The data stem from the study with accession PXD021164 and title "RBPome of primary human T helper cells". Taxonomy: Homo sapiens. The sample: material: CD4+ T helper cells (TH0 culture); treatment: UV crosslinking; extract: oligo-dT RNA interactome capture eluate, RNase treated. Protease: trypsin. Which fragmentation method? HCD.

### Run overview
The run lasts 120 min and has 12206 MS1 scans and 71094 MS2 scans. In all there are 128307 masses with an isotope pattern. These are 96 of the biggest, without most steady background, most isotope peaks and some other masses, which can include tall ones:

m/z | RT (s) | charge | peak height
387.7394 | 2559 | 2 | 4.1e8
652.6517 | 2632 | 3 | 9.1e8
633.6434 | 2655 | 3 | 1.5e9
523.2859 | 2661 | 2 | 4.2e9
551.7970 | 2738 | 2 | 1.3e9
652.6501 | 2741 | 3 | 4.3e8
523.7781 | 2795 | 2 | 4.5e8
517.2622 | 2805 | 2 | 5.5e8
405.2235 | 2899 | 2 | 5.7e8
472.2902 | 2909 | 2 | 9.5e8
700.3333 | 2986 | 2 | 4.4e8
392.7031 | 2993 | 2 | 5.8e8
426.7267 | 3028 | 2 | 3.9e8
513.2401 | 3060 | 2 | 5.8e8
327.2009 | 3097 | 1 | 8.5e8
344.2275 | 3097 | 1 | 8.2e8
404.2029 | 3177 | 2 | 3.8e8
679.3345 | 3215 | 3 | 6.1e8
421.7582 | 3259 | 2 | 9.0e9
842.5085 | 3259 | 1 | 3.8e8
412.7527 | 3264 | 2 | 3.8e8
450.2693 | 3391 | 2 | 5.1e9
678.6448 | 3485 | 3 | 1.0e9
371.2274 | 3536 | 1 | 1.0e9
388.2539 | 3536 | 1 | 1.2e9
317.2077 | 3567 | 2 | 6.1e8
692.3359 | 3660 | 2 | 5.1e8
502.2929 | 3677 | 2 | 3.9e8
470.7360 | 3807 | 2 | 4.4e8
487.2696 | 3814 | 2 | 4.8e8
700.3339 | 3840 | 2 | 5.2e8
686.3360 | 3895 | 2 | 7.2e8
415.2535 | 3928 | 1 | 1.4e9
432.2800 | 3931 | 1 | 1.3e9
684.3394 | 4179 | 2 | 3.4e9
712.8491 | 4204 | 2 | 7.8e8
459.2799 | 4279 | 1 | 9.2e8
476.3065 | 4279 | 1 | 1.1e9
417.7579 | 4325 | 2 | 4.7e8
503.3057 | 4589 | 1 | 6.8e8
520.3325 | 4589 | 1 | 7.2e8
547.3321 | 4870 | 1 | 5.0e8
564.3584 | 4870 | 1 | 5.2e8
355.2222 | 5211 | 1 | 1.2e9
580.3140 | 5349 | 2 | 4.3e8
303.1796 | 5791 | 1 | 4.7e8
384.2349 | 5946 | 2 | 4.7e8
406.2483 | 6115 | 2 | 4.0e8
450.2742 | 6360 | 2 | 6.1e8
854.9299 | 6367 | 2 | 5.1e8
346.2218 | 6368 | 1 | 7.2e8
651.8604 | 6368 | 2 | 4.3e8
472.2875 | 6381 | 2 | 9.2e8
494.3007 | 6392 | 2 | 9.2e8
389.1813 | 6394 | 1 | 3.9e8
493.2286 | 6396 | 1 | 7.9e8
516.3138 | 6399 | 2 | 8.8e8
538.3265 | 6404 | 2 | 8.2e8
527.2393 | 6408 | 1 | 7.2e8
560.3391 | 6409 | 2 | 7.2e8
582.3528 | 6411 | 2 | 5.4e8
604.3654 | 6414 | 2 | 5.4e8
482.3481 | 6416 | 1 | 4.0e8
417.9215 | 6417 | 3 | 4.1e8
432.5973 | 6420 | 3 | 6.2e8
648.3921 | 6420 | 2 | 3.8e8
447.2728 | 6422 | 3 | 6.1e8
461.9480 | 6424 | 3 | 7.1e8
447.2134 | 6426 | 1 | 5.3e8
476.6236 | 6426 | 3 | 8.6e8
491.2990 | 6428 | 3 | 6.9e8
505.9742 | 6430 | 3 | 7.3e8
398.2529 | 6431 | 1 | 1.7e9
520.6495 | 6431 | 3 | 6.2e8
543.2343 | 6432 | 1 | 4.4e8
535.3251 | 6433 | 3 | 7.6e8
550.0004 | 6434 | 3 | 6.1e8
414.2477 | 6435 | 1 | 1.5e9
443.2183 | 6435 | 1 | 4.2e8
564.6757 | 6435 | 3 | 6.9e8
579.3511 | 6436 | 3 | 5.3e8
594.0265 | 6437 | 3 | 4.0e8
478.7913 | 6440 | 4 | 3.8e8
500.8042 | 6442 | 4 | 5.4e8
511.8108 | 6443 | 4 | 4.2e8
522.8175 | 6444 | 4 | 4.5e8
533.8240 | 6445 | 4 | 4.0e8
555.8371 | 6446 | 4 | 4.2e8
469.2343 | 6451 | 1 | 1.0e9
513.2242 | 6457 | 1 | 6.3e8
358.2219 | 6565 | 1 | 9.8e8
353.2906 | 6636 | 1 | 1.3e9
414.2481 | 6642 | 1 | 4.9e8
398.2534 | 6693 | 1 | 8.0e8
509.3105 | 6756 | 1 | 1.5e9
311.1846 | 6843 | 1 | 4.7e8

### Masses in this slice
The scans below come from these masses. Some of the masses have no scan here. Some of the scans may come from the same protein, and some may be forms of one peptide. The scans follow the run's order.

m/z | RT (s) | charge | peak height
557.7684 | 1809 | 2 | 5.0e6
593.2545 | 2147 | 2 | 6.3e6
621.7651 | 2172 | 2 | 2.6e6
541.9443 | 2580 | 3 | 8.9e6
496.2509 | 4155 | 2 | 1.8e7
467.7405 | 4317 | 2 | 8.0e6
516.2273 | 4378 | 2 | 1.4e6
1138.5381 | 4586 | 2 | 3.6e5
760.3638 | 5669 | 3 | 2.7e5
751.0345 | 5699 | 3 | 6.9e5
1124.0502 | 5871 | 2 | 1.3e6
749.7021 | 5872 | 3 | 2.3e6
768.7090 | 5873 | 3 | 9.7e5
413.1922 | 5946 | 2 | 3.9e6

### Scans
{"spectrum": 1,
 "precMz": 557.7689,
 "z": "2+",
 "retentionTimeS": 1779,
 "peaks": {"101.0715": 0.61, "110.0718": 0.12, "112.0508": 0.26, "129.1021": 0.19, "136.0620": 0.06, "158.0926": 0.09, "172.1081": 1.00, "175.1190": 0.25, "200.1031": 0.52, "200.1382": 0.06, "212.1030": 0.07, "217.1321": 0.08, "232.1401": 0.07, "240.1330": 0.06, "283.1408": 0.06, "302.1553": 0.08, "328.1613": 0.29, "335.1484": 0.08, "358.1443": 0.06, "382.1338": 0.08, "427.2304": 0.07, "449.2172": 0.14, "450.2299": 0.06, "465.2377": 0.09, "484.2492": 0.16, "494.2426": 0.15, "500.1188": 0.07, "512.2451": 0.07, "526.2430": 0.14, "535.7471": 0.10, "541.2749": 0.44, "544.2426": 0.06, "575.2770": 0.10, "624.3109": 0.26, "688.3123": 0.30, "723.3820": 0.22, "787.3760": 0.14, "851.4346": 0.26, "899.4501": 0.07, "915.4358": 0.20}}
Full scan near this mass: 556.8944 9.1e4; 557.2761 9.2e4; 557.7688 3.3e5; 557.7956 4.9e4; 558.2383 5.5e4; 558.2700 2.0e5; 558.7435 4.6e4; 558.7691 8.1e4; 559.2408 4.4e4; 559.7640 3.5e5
Rank 1: [+57.0215]-AAQVM[+15.9949]GPPDR (fair)
Ion assignments: {"101.0715": "a1", "158.0926": "y1-NH3", "172.1081": "a2", "175.1190": "y1", "200.1031": "b2", "328.1613": "b3", "427.2304": "b4", "449.2172": "y8-H2O 2+", "484.2492": "y4", "541.2749": "y5", "624.3109": "y6-CH4SO", "688.3123": "y6", "723.3820": "y7-CH4SO", "787.3760": "y7", "851.4346": "y8-CH4SO", "915.4358": "y8"}

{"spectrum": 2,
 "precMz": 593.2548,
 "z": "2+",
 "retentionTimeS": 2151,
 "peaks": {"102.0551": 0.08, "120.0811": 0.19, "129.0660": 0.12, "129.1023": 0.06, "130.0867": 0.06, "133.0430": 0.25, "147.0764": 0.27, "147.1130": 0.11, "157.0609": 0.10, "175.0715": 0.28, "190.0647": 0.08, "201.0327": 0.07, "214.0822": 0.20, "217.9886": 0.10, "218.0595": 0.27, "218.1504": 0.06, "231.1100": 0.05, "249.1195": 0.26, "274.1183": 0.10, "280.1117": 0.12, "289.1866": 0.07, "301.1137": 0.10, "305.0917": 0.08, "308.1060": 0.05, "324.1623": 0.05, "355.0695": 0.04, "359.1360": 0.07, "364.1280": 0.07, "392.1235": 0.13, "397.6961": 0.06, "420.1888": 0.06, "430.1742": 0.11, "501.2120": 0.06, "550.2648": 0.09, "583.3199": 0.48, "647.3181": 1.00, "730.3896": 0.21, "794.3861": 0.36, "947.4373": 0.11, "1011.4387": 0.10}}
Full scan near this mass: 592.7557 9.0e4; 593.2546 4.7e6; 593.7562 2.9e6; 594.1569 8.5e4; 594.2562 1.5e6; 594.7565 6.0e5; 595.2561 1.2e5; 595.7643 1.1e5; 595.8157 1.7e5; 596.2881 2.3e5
Rank 1: SSGC[+57.0215]FPNM[+15.9949]AAK (firm)
Ion assignments: {"120.0811": "immonium F", "129.1023": "y1-H2O", "130.0867": "y1-NH3", "133.0430": "immonium C(cam)", "147.0764": "a2", "147.1130": "y1", "157.0609": "b2-H2O", "175.0715": "b2", "190.0647": "int GC[+57.0215]-CO", "214.0822": "b3-H2O", "218.0595": "int GC[+57.0215]", "218.1504": "y2", "280.1117": "int C[+57.0215]F-CO", "289.1866": "y3", "305.0917": "int SGC[+57.0215]", "308.1060": "int C[+57.0215]F", "324.1623": "y6 2+", "359.1360": "int PNM[+15.9949]", "364.1280": "a4", "392.1235": "b4", "397.6961": "y7 2+", "430.1742": "int PNM[+15.9949]A", "501.2120": "int PNM[+15.9949]AA", "550.2648": "y5", "583.3199": "y6-CH4SO", "647.3181": "y6", "730.3896": "y7-CH4SO", "794.3861": "y7", "947.4373": "y9-CH4SO", "1011.4387": "y9"}

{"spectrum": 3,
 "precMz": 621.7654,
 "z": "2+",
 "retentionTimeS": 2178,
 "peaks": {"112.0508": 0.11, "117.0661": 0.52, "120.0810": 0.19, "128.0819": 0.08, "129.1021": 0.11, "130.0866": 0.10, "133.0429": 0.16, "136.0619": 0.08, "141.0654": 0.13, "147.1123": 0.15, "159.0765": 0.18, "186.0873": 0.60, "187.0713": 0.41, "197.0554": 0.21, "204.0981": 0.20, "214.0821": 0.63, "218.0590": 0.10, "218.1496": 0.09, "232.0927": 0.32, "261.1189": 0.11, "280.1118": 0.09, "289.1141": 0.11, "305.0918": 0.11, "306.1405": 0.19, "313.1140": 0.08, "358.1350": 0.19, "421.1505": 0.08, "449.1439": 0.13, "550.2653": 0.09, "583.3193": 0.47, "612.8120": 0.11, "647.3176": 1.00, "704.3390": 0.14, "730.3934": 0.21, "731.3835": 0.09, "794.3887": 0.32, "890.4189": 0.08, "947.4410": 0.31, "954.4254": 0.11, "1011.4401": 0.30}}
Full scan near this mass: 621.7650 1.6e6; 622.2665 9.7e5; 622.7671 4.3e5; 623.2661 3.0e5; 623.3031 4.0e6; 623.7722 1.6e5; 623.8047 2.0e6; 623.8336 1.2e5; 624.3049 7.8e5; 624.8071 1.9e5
Relative to scan 2, the neutral mass is about 57.02 Da heavier. The peaks in common include that scan's y1, y2, y5, y6, y7 and y9. Shifted by that mass: scan 2's b2 to 232.0927, b4 to 449.1439.
Rank 1: [+57.0215]-SSGC[+57.0215]FPNM[+15.9949]AAK (fair)
Ion assignments: {"117.0661": "a1", "120.0810": "immonium F", "129.1021": "y1-H2O", "130.0866": "y1-NH3", "133.0429": "immonium C(cam)", "147.1123": "y1", "204.0981": "a2", "214.0821": "b2-H2O", "218.0590": "int GC[+57.0215]", "218.1496": "y2", "232.0927": "b2", "261.1189": "a3", "289.1141": "b3", "305.0918": "int SGC[+57.0215]", "421.1505": "a4", "449.1439": "b4", "550.2653": "y5", "583.3193": "y6-CH4SO", "647.3176": "y6", "794.3887": "y7", "890.4189": "y8-CH4SO", "947.4410": "y9-CH4SO", "954.4254": "y8", "1011.4401": "y9"}

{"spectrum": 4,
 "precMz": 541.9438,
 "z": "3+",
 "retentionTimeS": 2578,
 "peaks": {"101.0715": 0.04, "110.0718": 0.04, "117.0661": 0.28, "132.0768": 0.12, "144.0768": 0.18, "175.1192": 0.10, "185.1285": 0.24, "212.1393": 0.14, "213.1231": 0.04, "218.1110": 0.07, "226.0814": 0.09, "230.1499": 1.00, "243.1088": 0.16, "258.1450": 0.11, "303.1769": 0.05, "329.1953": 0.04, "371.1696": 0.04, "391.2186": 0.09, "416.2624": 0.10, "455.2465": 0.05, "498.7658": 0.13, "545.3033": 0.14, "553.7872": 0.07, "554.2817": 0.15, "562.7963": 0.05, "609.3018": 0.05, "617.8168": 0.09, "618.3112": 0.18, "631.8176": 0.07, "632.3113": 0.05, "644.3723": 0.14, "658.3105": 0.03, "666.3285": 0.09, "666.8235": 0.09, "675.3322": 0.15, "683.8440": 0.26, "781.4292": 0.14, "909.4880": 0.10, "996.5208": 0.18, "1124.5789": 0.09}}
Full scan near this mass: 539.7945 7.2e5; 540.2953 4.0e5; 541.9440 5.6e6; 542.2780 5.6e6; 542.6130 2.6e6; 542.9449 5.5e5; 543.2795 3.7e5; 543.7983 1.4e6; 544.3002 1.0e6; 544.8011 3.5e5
Rank 1: [+57.0215]-SINQQSGAHVELQR (fair)
Ion assignments: {"101.0715": "immonium Q", "110.0718": "immonium H", "117.0661": "a1", "175.1192": "y1", "230.1499": "a2", "243.1088": "int NQ", "258.1450": "b2", "303.1769": "y2", "371.1696": "int NQQ", "391.2186": "y6 2+", "416.2624": "y3", "455.2465": "y8 2+", "498.7658": "y9 2+", "545.3033": "y4", "553.7872": "y10-H2O 2+", "554.2817": "y10-NH3 2+", "562.7963": "y10 2+", "617.8168": "y11-H2O 2+", "618.3112": "y11-NH3 2+", "644.3723": "y5", "675.3322": "y12-NH3 2+", "683.8440": "y12 2+", "781.4292": "y6", "909.4880": "y8", "996.5208": "y9", "1124.5789": "y10"}

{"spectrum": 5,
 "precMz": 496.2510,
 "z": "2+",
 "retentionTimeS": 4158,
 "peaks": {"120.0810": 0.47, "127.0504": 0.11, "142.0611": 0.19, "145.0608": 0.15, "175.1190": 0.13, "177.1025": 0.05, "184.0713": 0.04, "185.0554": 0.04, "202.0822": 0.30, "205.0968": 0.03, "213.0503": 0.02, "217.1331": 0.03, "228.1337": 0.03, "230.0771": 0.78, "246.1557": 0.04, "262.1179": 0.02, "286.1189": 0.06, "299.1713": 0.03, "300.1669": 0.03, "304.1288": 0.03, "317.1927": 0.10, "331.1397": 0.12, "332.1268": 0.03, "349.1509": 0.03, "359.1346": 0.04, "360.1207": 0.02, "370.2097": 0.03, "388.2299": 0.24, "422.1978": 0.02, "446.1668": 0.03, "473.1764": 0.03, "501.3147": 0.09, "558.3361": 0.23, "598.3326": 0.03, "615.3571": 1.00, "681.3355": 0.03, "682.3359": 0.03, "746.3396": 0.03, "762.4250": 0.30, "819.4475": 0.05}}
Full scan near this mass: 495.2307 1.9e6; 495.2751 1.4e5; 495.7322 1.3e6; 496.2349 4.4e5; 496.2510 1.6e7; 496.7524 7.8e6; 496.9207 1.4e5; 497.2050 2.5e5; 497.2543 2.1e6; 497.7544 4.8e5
Rank 1: D[+57.0215]GFGGLAAAR (tentative); [+57.0215]-DGFGGLAAAR (tentative)
The site of the modification is ambiguous.
Ion assignments, taking the likeliest candidate: {"120.0810": "immonium F", "145.0608": "a1", "175.1190": "y1", "177.1025": "int GF-CO", "202.0822": "a2", "205.0968": "int GF", "228.1337": "int GGL", "230.0771": "b2", "246.1557": "y2", "262.1179": "int GFG", "299.1713": "int GGLA", "300.1669": "y3-NH3", "317.1927": "y3", "349.1509": "a3", "359.1346": "b3-H2O", "388.2299": "y4", "473.1764": "b5-H2O", "501.3147": "y5", "558.3361": "y6", "598.3326": "y7-NH3", "615.3571": "y7", "746.3396": "b8", "762.4250": "y8", "819.4475": "y9"}

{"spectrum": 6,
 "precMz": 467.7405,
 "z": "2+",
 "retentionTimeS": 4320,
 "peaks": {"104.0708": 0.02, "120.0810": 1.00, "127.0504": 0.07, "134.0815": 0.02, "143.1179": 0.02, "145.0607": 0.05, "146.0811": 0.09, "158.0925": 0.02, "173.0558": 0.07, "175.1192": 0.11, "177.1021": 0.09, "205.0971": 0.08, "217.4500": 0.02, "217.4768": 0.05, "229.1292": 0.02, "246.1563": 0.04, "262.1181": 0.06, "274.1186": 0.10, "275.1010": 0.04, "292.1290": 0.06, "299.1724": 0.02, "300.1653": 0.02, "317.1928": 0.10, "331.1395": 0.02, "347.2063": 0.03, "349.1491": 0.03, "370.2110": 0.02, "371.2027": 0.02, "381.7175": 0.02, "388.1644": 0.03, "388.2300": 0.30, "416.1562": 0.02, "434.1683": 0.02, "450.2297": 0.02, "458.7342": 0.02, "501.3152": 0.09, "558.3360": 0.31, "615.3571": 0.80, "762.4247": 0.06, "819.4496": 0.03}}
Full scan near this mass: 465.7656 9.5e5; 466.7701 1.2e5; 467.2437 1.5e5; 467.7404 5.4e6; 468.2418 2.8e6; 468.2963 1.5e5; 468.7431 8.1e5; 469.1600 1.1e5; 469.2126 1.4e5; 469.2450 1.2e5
Rank 1: DGFGGLAAAR (firm)
Ion assignments: {"120.0810": "immonium F", "145.0607": "a2", "158.0925": "y1-NH3", "173.0558": "b2", "175.1192": "y1", "177.1021": "int GF-CO", "205.0971": "int GF", "229.1292": "y2-NH3", "246.1563": "y2", "262.1181": "int GFG", "292.1290": "a3", "299.1724": "int GGLA", "300.1653": "y3-NH3", "317.1928": "y3", "371.2027": "y4-NH3", "381.7175": "y8 2+", "388.2300": "y4", "416.1562": "b5-H2O", "434.1683": "b5", "458.7342": "prec-H2O 2+", "501.3152": "y5", "558.3360": "y6", "615.3571": "y7", "762.4247": "y8", "819.4496": "y9"}

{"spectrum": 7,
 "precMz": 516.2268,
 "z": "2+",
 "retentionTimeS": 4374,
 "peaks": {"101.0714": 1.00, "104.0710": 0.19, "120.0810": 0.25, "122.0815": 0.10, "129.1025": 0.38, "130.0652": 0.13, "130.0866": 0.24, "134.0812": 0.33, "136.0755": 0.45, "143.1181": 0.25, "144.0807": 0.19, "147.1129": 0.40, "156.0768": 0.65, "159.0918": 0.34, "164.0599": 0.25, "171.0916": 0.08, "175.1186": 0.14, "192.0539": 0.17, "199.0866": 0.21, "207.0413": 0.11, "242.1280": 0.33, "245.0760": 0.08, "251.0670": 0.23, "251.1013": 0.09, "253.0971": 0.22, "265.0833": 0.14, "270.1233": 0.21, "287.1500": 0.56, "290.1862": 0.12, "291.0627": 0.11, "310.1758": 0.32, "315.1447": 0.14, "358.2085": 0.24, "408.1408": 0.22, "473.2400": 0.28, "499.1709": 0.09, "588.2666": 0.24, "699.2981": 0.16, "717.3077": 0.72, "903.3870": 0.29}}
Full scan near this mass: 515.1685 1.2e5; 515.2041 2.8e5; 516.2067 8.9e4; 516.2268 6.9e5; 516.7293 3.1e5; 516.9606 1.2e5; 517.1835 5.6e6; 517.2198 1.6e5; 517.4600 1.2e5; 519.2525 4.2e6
Rank 1: [+57.0215]-AWEDYYK (good)
Ion assignments: {"101.0714": "a1", "129.1025": "y1-H2O", "130.0866": "y1-NH3", "136.0755": "immonium Y", "147.1129": "y1", "159.0918": "immonium W", "245.0760": "int ED", "287.1500": "a2", "310.1758": "y2", "315.1447": "b2", "408.1408": "int EDY", "473.2400": "y3", "588.2666": "y4", "699.2981": "y5-H2O", "717.3077": "y5", "903.3870": "y6"}

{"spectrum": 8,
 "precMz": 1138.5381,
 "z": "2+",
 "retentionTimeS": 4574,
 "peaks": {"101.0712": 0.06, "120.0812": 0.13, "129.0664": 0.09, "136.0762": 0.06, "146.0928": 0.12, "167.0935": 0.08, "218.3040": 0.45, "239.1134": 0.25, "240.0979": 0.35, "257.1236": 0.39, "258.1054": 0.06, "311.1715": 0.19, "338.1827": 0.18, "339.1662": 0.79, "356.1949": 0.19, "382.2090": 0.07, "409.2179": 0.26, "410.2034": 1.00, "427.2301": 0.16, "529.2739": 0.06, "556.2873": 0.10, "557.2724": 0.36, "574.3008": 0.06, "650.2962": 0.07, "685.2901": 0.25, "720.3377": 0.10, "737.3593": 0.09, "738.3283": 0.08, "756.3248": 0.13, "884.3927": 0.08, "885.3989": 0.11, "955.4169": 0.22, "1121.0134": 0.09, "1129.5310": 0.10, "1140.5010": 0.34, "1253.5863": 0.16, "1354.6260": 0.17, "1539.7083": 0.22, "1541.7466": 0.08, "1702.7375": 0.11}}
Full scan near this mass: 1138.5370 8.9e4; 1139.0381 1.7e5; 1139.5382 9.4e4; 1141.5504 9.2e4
Rank 1: QQVAFYGQTLGQAQAH[+57.0215]SQEQ (fair)
Ion assignments: {"101.0712": "a1", "120.0812": "immonium F", "129.0664": "y1-H2O", "136.0762": "immonium Y", "239.1134": "b2-H2O", "240.0979": "b2-NH3", "257.1236": "b2", "258.1054": "y2-H2O", "338.1827": "b3-H2O", "339.1662": "b3-NH3", "356.1949": "b3", "409.2179": "b4-H2O", "410.2034": "b4-NH3", "427.2301": "b4", "556.2873": "b5-H2O", "557.2724": "b5-NH3", "574.3008": "b5", "685.2901": "y5", "720.3377": "b6-NH3", "737.3593": "b6", "756.3248": "y6", "884.3927": "y7", "955.4169": "y8", "1129.5310": "prec-H2O 2+", "1140.5010": "y10", "1253.5863": "y11", "1354.6260": "y12", "1539.7083": "y14"}

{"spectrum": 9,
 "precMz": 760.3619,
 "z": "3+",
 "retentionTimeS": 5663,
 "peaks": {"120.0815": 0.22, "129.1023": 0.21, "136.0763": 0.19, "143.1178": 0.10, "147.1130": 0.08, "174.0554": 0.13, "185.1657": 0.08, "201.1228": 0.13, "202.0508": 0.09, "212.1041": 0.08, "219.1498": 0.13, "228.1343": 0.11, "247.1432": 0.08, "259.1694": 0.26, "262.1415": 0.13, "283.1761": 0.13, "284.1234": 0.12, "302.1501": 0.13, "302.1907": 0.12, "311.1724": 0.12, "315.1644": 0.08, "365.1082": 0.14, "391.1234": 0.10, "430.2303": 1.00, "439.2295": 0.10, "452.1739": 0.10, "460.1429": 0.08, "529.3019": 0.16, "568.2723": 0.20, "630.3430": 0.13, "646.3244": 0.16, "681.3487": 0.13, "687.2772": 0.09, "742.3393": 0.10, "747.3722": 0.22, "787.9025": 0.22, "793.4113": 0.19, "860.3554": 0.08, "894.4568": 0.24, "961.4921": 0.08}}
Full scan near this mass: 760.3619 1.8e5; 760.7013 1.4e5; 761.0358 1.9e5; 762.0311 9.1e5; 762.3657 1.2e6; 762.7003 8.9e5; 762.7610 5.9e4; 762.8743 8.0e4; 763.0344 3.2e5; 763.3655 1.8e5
Rank 1: GDW[+31.9898]SVGAPGGVQEITYTVPADK (tentative)
Ion assignments: {"129.1023": "y1-H2O", "136.0763": "immonium Y", "147.1130": "y1", "201.1228": "int TV", "212.1041": "int PGG", "228.1343": "int VQ", "262.1415": "y2", "284.1234": "int PAD", "311.1724": "int PGGV", "315.1644": "y3-H2O", "391.1234": "b3", "430.2303": "y4", "439.2295": "int PGGVQ", "460.1429": "b4-H2O", "529.3019": "y5", "568.2723": "int PGGVQE", "630.3430": "y6", "687.2772": "b7-H2O", "787.9025": "y15 2+", "793.4113": "y7", "894.4568": "y8"}

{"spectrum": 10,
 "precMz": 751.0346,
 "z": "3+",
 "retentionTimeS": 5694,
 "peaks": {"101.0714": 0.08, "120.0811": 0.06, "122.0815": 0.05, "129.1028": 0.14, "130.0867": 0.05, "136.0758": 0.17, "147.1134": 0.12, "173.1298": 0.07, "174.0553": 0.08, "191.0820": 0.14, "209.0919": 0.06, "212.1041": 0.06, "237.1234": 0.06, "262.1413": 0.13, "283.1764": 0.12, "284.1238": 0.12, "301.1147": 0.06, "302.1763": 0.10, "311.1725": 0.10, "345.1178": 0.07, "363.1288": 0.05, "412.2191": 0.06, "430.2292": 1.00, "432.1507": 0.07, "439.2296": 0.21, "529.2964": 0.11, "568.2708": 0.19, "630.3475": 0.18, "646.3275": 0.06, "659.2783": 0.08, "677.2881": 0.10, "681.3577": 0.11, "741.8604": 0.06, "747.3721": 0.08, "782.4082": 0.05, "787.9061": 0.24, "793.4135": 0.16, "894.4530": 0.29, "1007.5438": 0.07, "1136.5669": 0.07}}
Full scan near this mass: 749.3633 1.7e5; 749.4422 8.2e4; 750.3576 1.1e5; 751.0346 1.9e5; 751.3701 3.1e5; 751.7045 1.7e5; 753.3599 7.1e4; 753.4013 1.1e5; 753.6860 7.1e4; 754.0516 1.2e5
Rank 1: GDW[+3.9949]SVGAPGGVQEITYTVPADK (good)
Ion assignments: {"101.0714": "immonium Q", "129.1028": "y1-H2O", "130.0867": "y1-NH3", "136.0758": "immonium Y", "147.1134": "y1", "212.1041": "int PGG", "262.1413": "y2", "284.1238": "int PAD", "311.1725": "int PGGV", "345.1178": "b3-H2O", "363.1288": "b3", "412.2191": "y4-H2O", "430.2292": "y4", "432.1507": "b4-H2O", "439.2296": "int PGGVQ", "529.2964": "y5", "568.2708": "int PGGVQE", "630.3475": "y6", "659.2783": "b7-H2O", "677.2881": "b7", "787.9061": "y15 2+", "793.4135": "y7", "894.4530": "y8", "1007.5438": "y9", "1136.5669": "y10"}

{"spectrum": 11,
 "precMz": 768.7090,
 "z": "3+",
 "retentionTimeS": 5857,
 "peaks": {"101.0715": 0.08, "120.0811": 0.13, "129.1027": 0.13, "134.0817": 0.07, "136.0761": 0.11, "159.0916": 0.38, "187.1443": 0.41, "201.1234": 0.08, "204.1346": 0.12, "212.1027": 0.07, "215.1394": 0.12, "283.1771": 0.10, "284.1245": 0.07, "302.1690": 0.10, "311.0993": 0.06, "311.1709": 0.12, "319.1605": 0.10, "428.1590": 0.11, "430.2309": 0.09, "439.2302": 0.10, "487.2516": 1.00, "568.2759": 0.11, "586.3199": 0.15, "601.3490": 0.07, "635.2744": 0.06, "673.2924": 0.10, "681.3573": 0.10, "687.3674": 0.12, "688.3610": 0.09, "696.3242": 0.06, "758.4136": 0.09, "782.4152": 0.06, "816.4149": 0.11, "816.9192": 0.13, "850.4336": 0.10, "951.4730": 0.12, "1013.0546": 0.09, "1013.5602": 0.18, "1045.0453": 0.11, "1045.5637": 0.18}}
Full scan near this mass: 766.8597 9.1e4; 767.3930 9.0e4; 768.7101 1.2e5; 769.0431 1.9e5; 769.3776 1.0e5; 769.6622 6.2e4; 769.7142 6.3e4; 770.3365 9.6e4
Rank 1: GDWSVGAPGGVQEITYTVPAD[+57.0215]K (tentative)
Ion assignments: {"101.0715": "immonium Q", "129.1027": "y1-H2O", "136.0761": "immonium Y", "159.0916": "immonium W", "187.1443": "int IT-CO", "201.1234": "int TV", "212.1027": "int PGG", "215.1394": "int IT", "311.1709": "int PGGV", "319.1605": "y2", "428.1590": "b4-H2O", "439.2302": "int PGGVQ", "487.2516": "y4", "568.2759": "int PGGVQE", "586.3199": "y5", "673.2924": "b7", "687.3674": "y6", "816.4149": "y15 2+", "816.9192": "y15 2+ isotope", "850.4336": "y7", "951.4730": "y8"}

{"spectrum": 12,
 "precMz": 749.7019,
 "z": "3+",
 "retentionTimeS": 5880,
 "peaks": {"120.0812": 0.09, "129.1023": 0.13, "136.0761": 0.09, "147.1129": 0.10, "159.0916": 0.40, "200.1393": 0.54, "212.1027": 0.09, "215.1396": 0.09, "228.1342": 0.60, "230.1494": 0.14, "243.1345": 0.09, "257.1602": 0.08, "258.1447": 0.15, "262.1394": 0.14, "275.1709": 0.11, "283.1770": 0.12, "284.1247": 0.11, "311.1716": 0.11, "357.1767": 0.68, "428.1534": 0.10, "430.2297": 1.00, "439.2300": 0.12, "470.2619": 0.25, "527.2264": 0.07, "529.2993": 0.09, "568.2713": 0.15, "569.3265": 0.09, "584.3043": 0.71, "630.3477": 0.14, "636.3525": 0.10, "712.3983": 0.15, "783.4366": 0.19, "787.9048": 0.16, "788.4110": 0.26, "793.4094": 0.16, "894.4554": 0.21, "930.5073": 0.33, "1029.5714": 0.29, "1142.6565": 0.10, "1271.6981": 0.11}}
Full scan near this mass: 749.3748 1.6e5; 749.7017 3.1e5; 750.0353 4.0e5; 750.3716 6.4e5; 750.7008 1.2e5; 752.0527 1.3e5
Against scan 10, the neutral mass is about 4.00 Da lighter. Shared peaks include that scan's y1, y2, y4, y5, y6, y7, y8 and y15 2+.
Rank 1: GDWSVGAPGGVQEITYTVPADK (good)
Ion assignments: {"129.1023": "y1-H2O", "136.0761": "immonium Y", "147.1129": "y1", "159.0916": "immonium W", "212.1027": "int PGG", "228.1342": "int VGA", "262.1394": "y2", "284.1247": "int PAD", "311.1716": "int PGGV", "357.1767": "int VQE", "428.1534": "b4-H2O", "430.2297": "y4", "439.2300": "int PGGVQ", "470.2619": "int VQEI", "527.2264": "b5-H2O", "529.2993": "y5", "568.2713": "int PGGVQE", "630.3477": "y6", "787.9048": "y15 2+", "788.4110": "y15 2+ isotope", "793.4094": "y7", "894.4554": "y8"}

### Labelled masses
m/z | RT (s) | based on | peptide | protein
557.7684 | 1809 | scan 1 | [+57.0215]-AAQVM[+15.9949]GPPDR (uncertain) | FUBP3, if the peptide is right
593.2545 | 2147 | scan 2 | SSGC[+57.0215]FPNM[+15.9949]AAK | FUBP3
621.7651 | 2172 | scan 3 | [+57.0215]-SSGC[+57.0215]FPNM[+15.9949]AAK (uncertain) | FUBP3, if the peptide is right
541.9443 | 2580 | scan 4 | [+57.0215]-SINQQSGAHVELQR (uncertain) | FUBP3, if the peptide is right
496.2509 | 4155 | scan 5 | D[+57.0215]GFGGLAAAR (site uncertain) | FUBP3
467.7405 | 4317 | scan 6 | DGFGGLAAAR | FUBP3
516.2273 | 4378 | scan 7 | [+57.0215]-AWEDYYK | FUBP3
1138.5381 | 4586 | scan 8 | QQVAFYGQTLGQAQAH[+57.0215]SQEQ (uncertain) | FUBP3, if the peptide is right
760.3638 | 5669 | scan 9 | GDW[+31.9898]SVGAPGGVQEITYTVPADK (only a guess) | FUBP3, if the peptide is right
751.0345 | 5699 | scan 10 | GDW[+3.9949]SVGAPGGVQEITYTVPADK | FUBP3
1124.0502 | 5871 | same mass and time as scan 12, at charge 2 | GDWSVGAPGGVQEITYTVPADK | FUBP3
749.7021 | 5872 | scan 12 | GDWSVGAPGGVQEITYTVPADK | FUBP3
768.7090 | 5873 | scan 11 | GDWSVGAPGGVQEITYTVPAD[+57.0215]K (only a guess) | FUBP3, if the peptide is right
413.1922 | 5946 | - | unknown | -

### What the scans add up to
- Scans 2, 5, 6, 7, 10 and 12: 4 peptides of Far upstream element-binding protein 3 (FUBP3, Q96I24). These scans cover residues 328-337, 344-365, 457-467 and 519-525 of its 572 residues. Scans 1, 3, 4, 8, 9 and 11 may belong here too.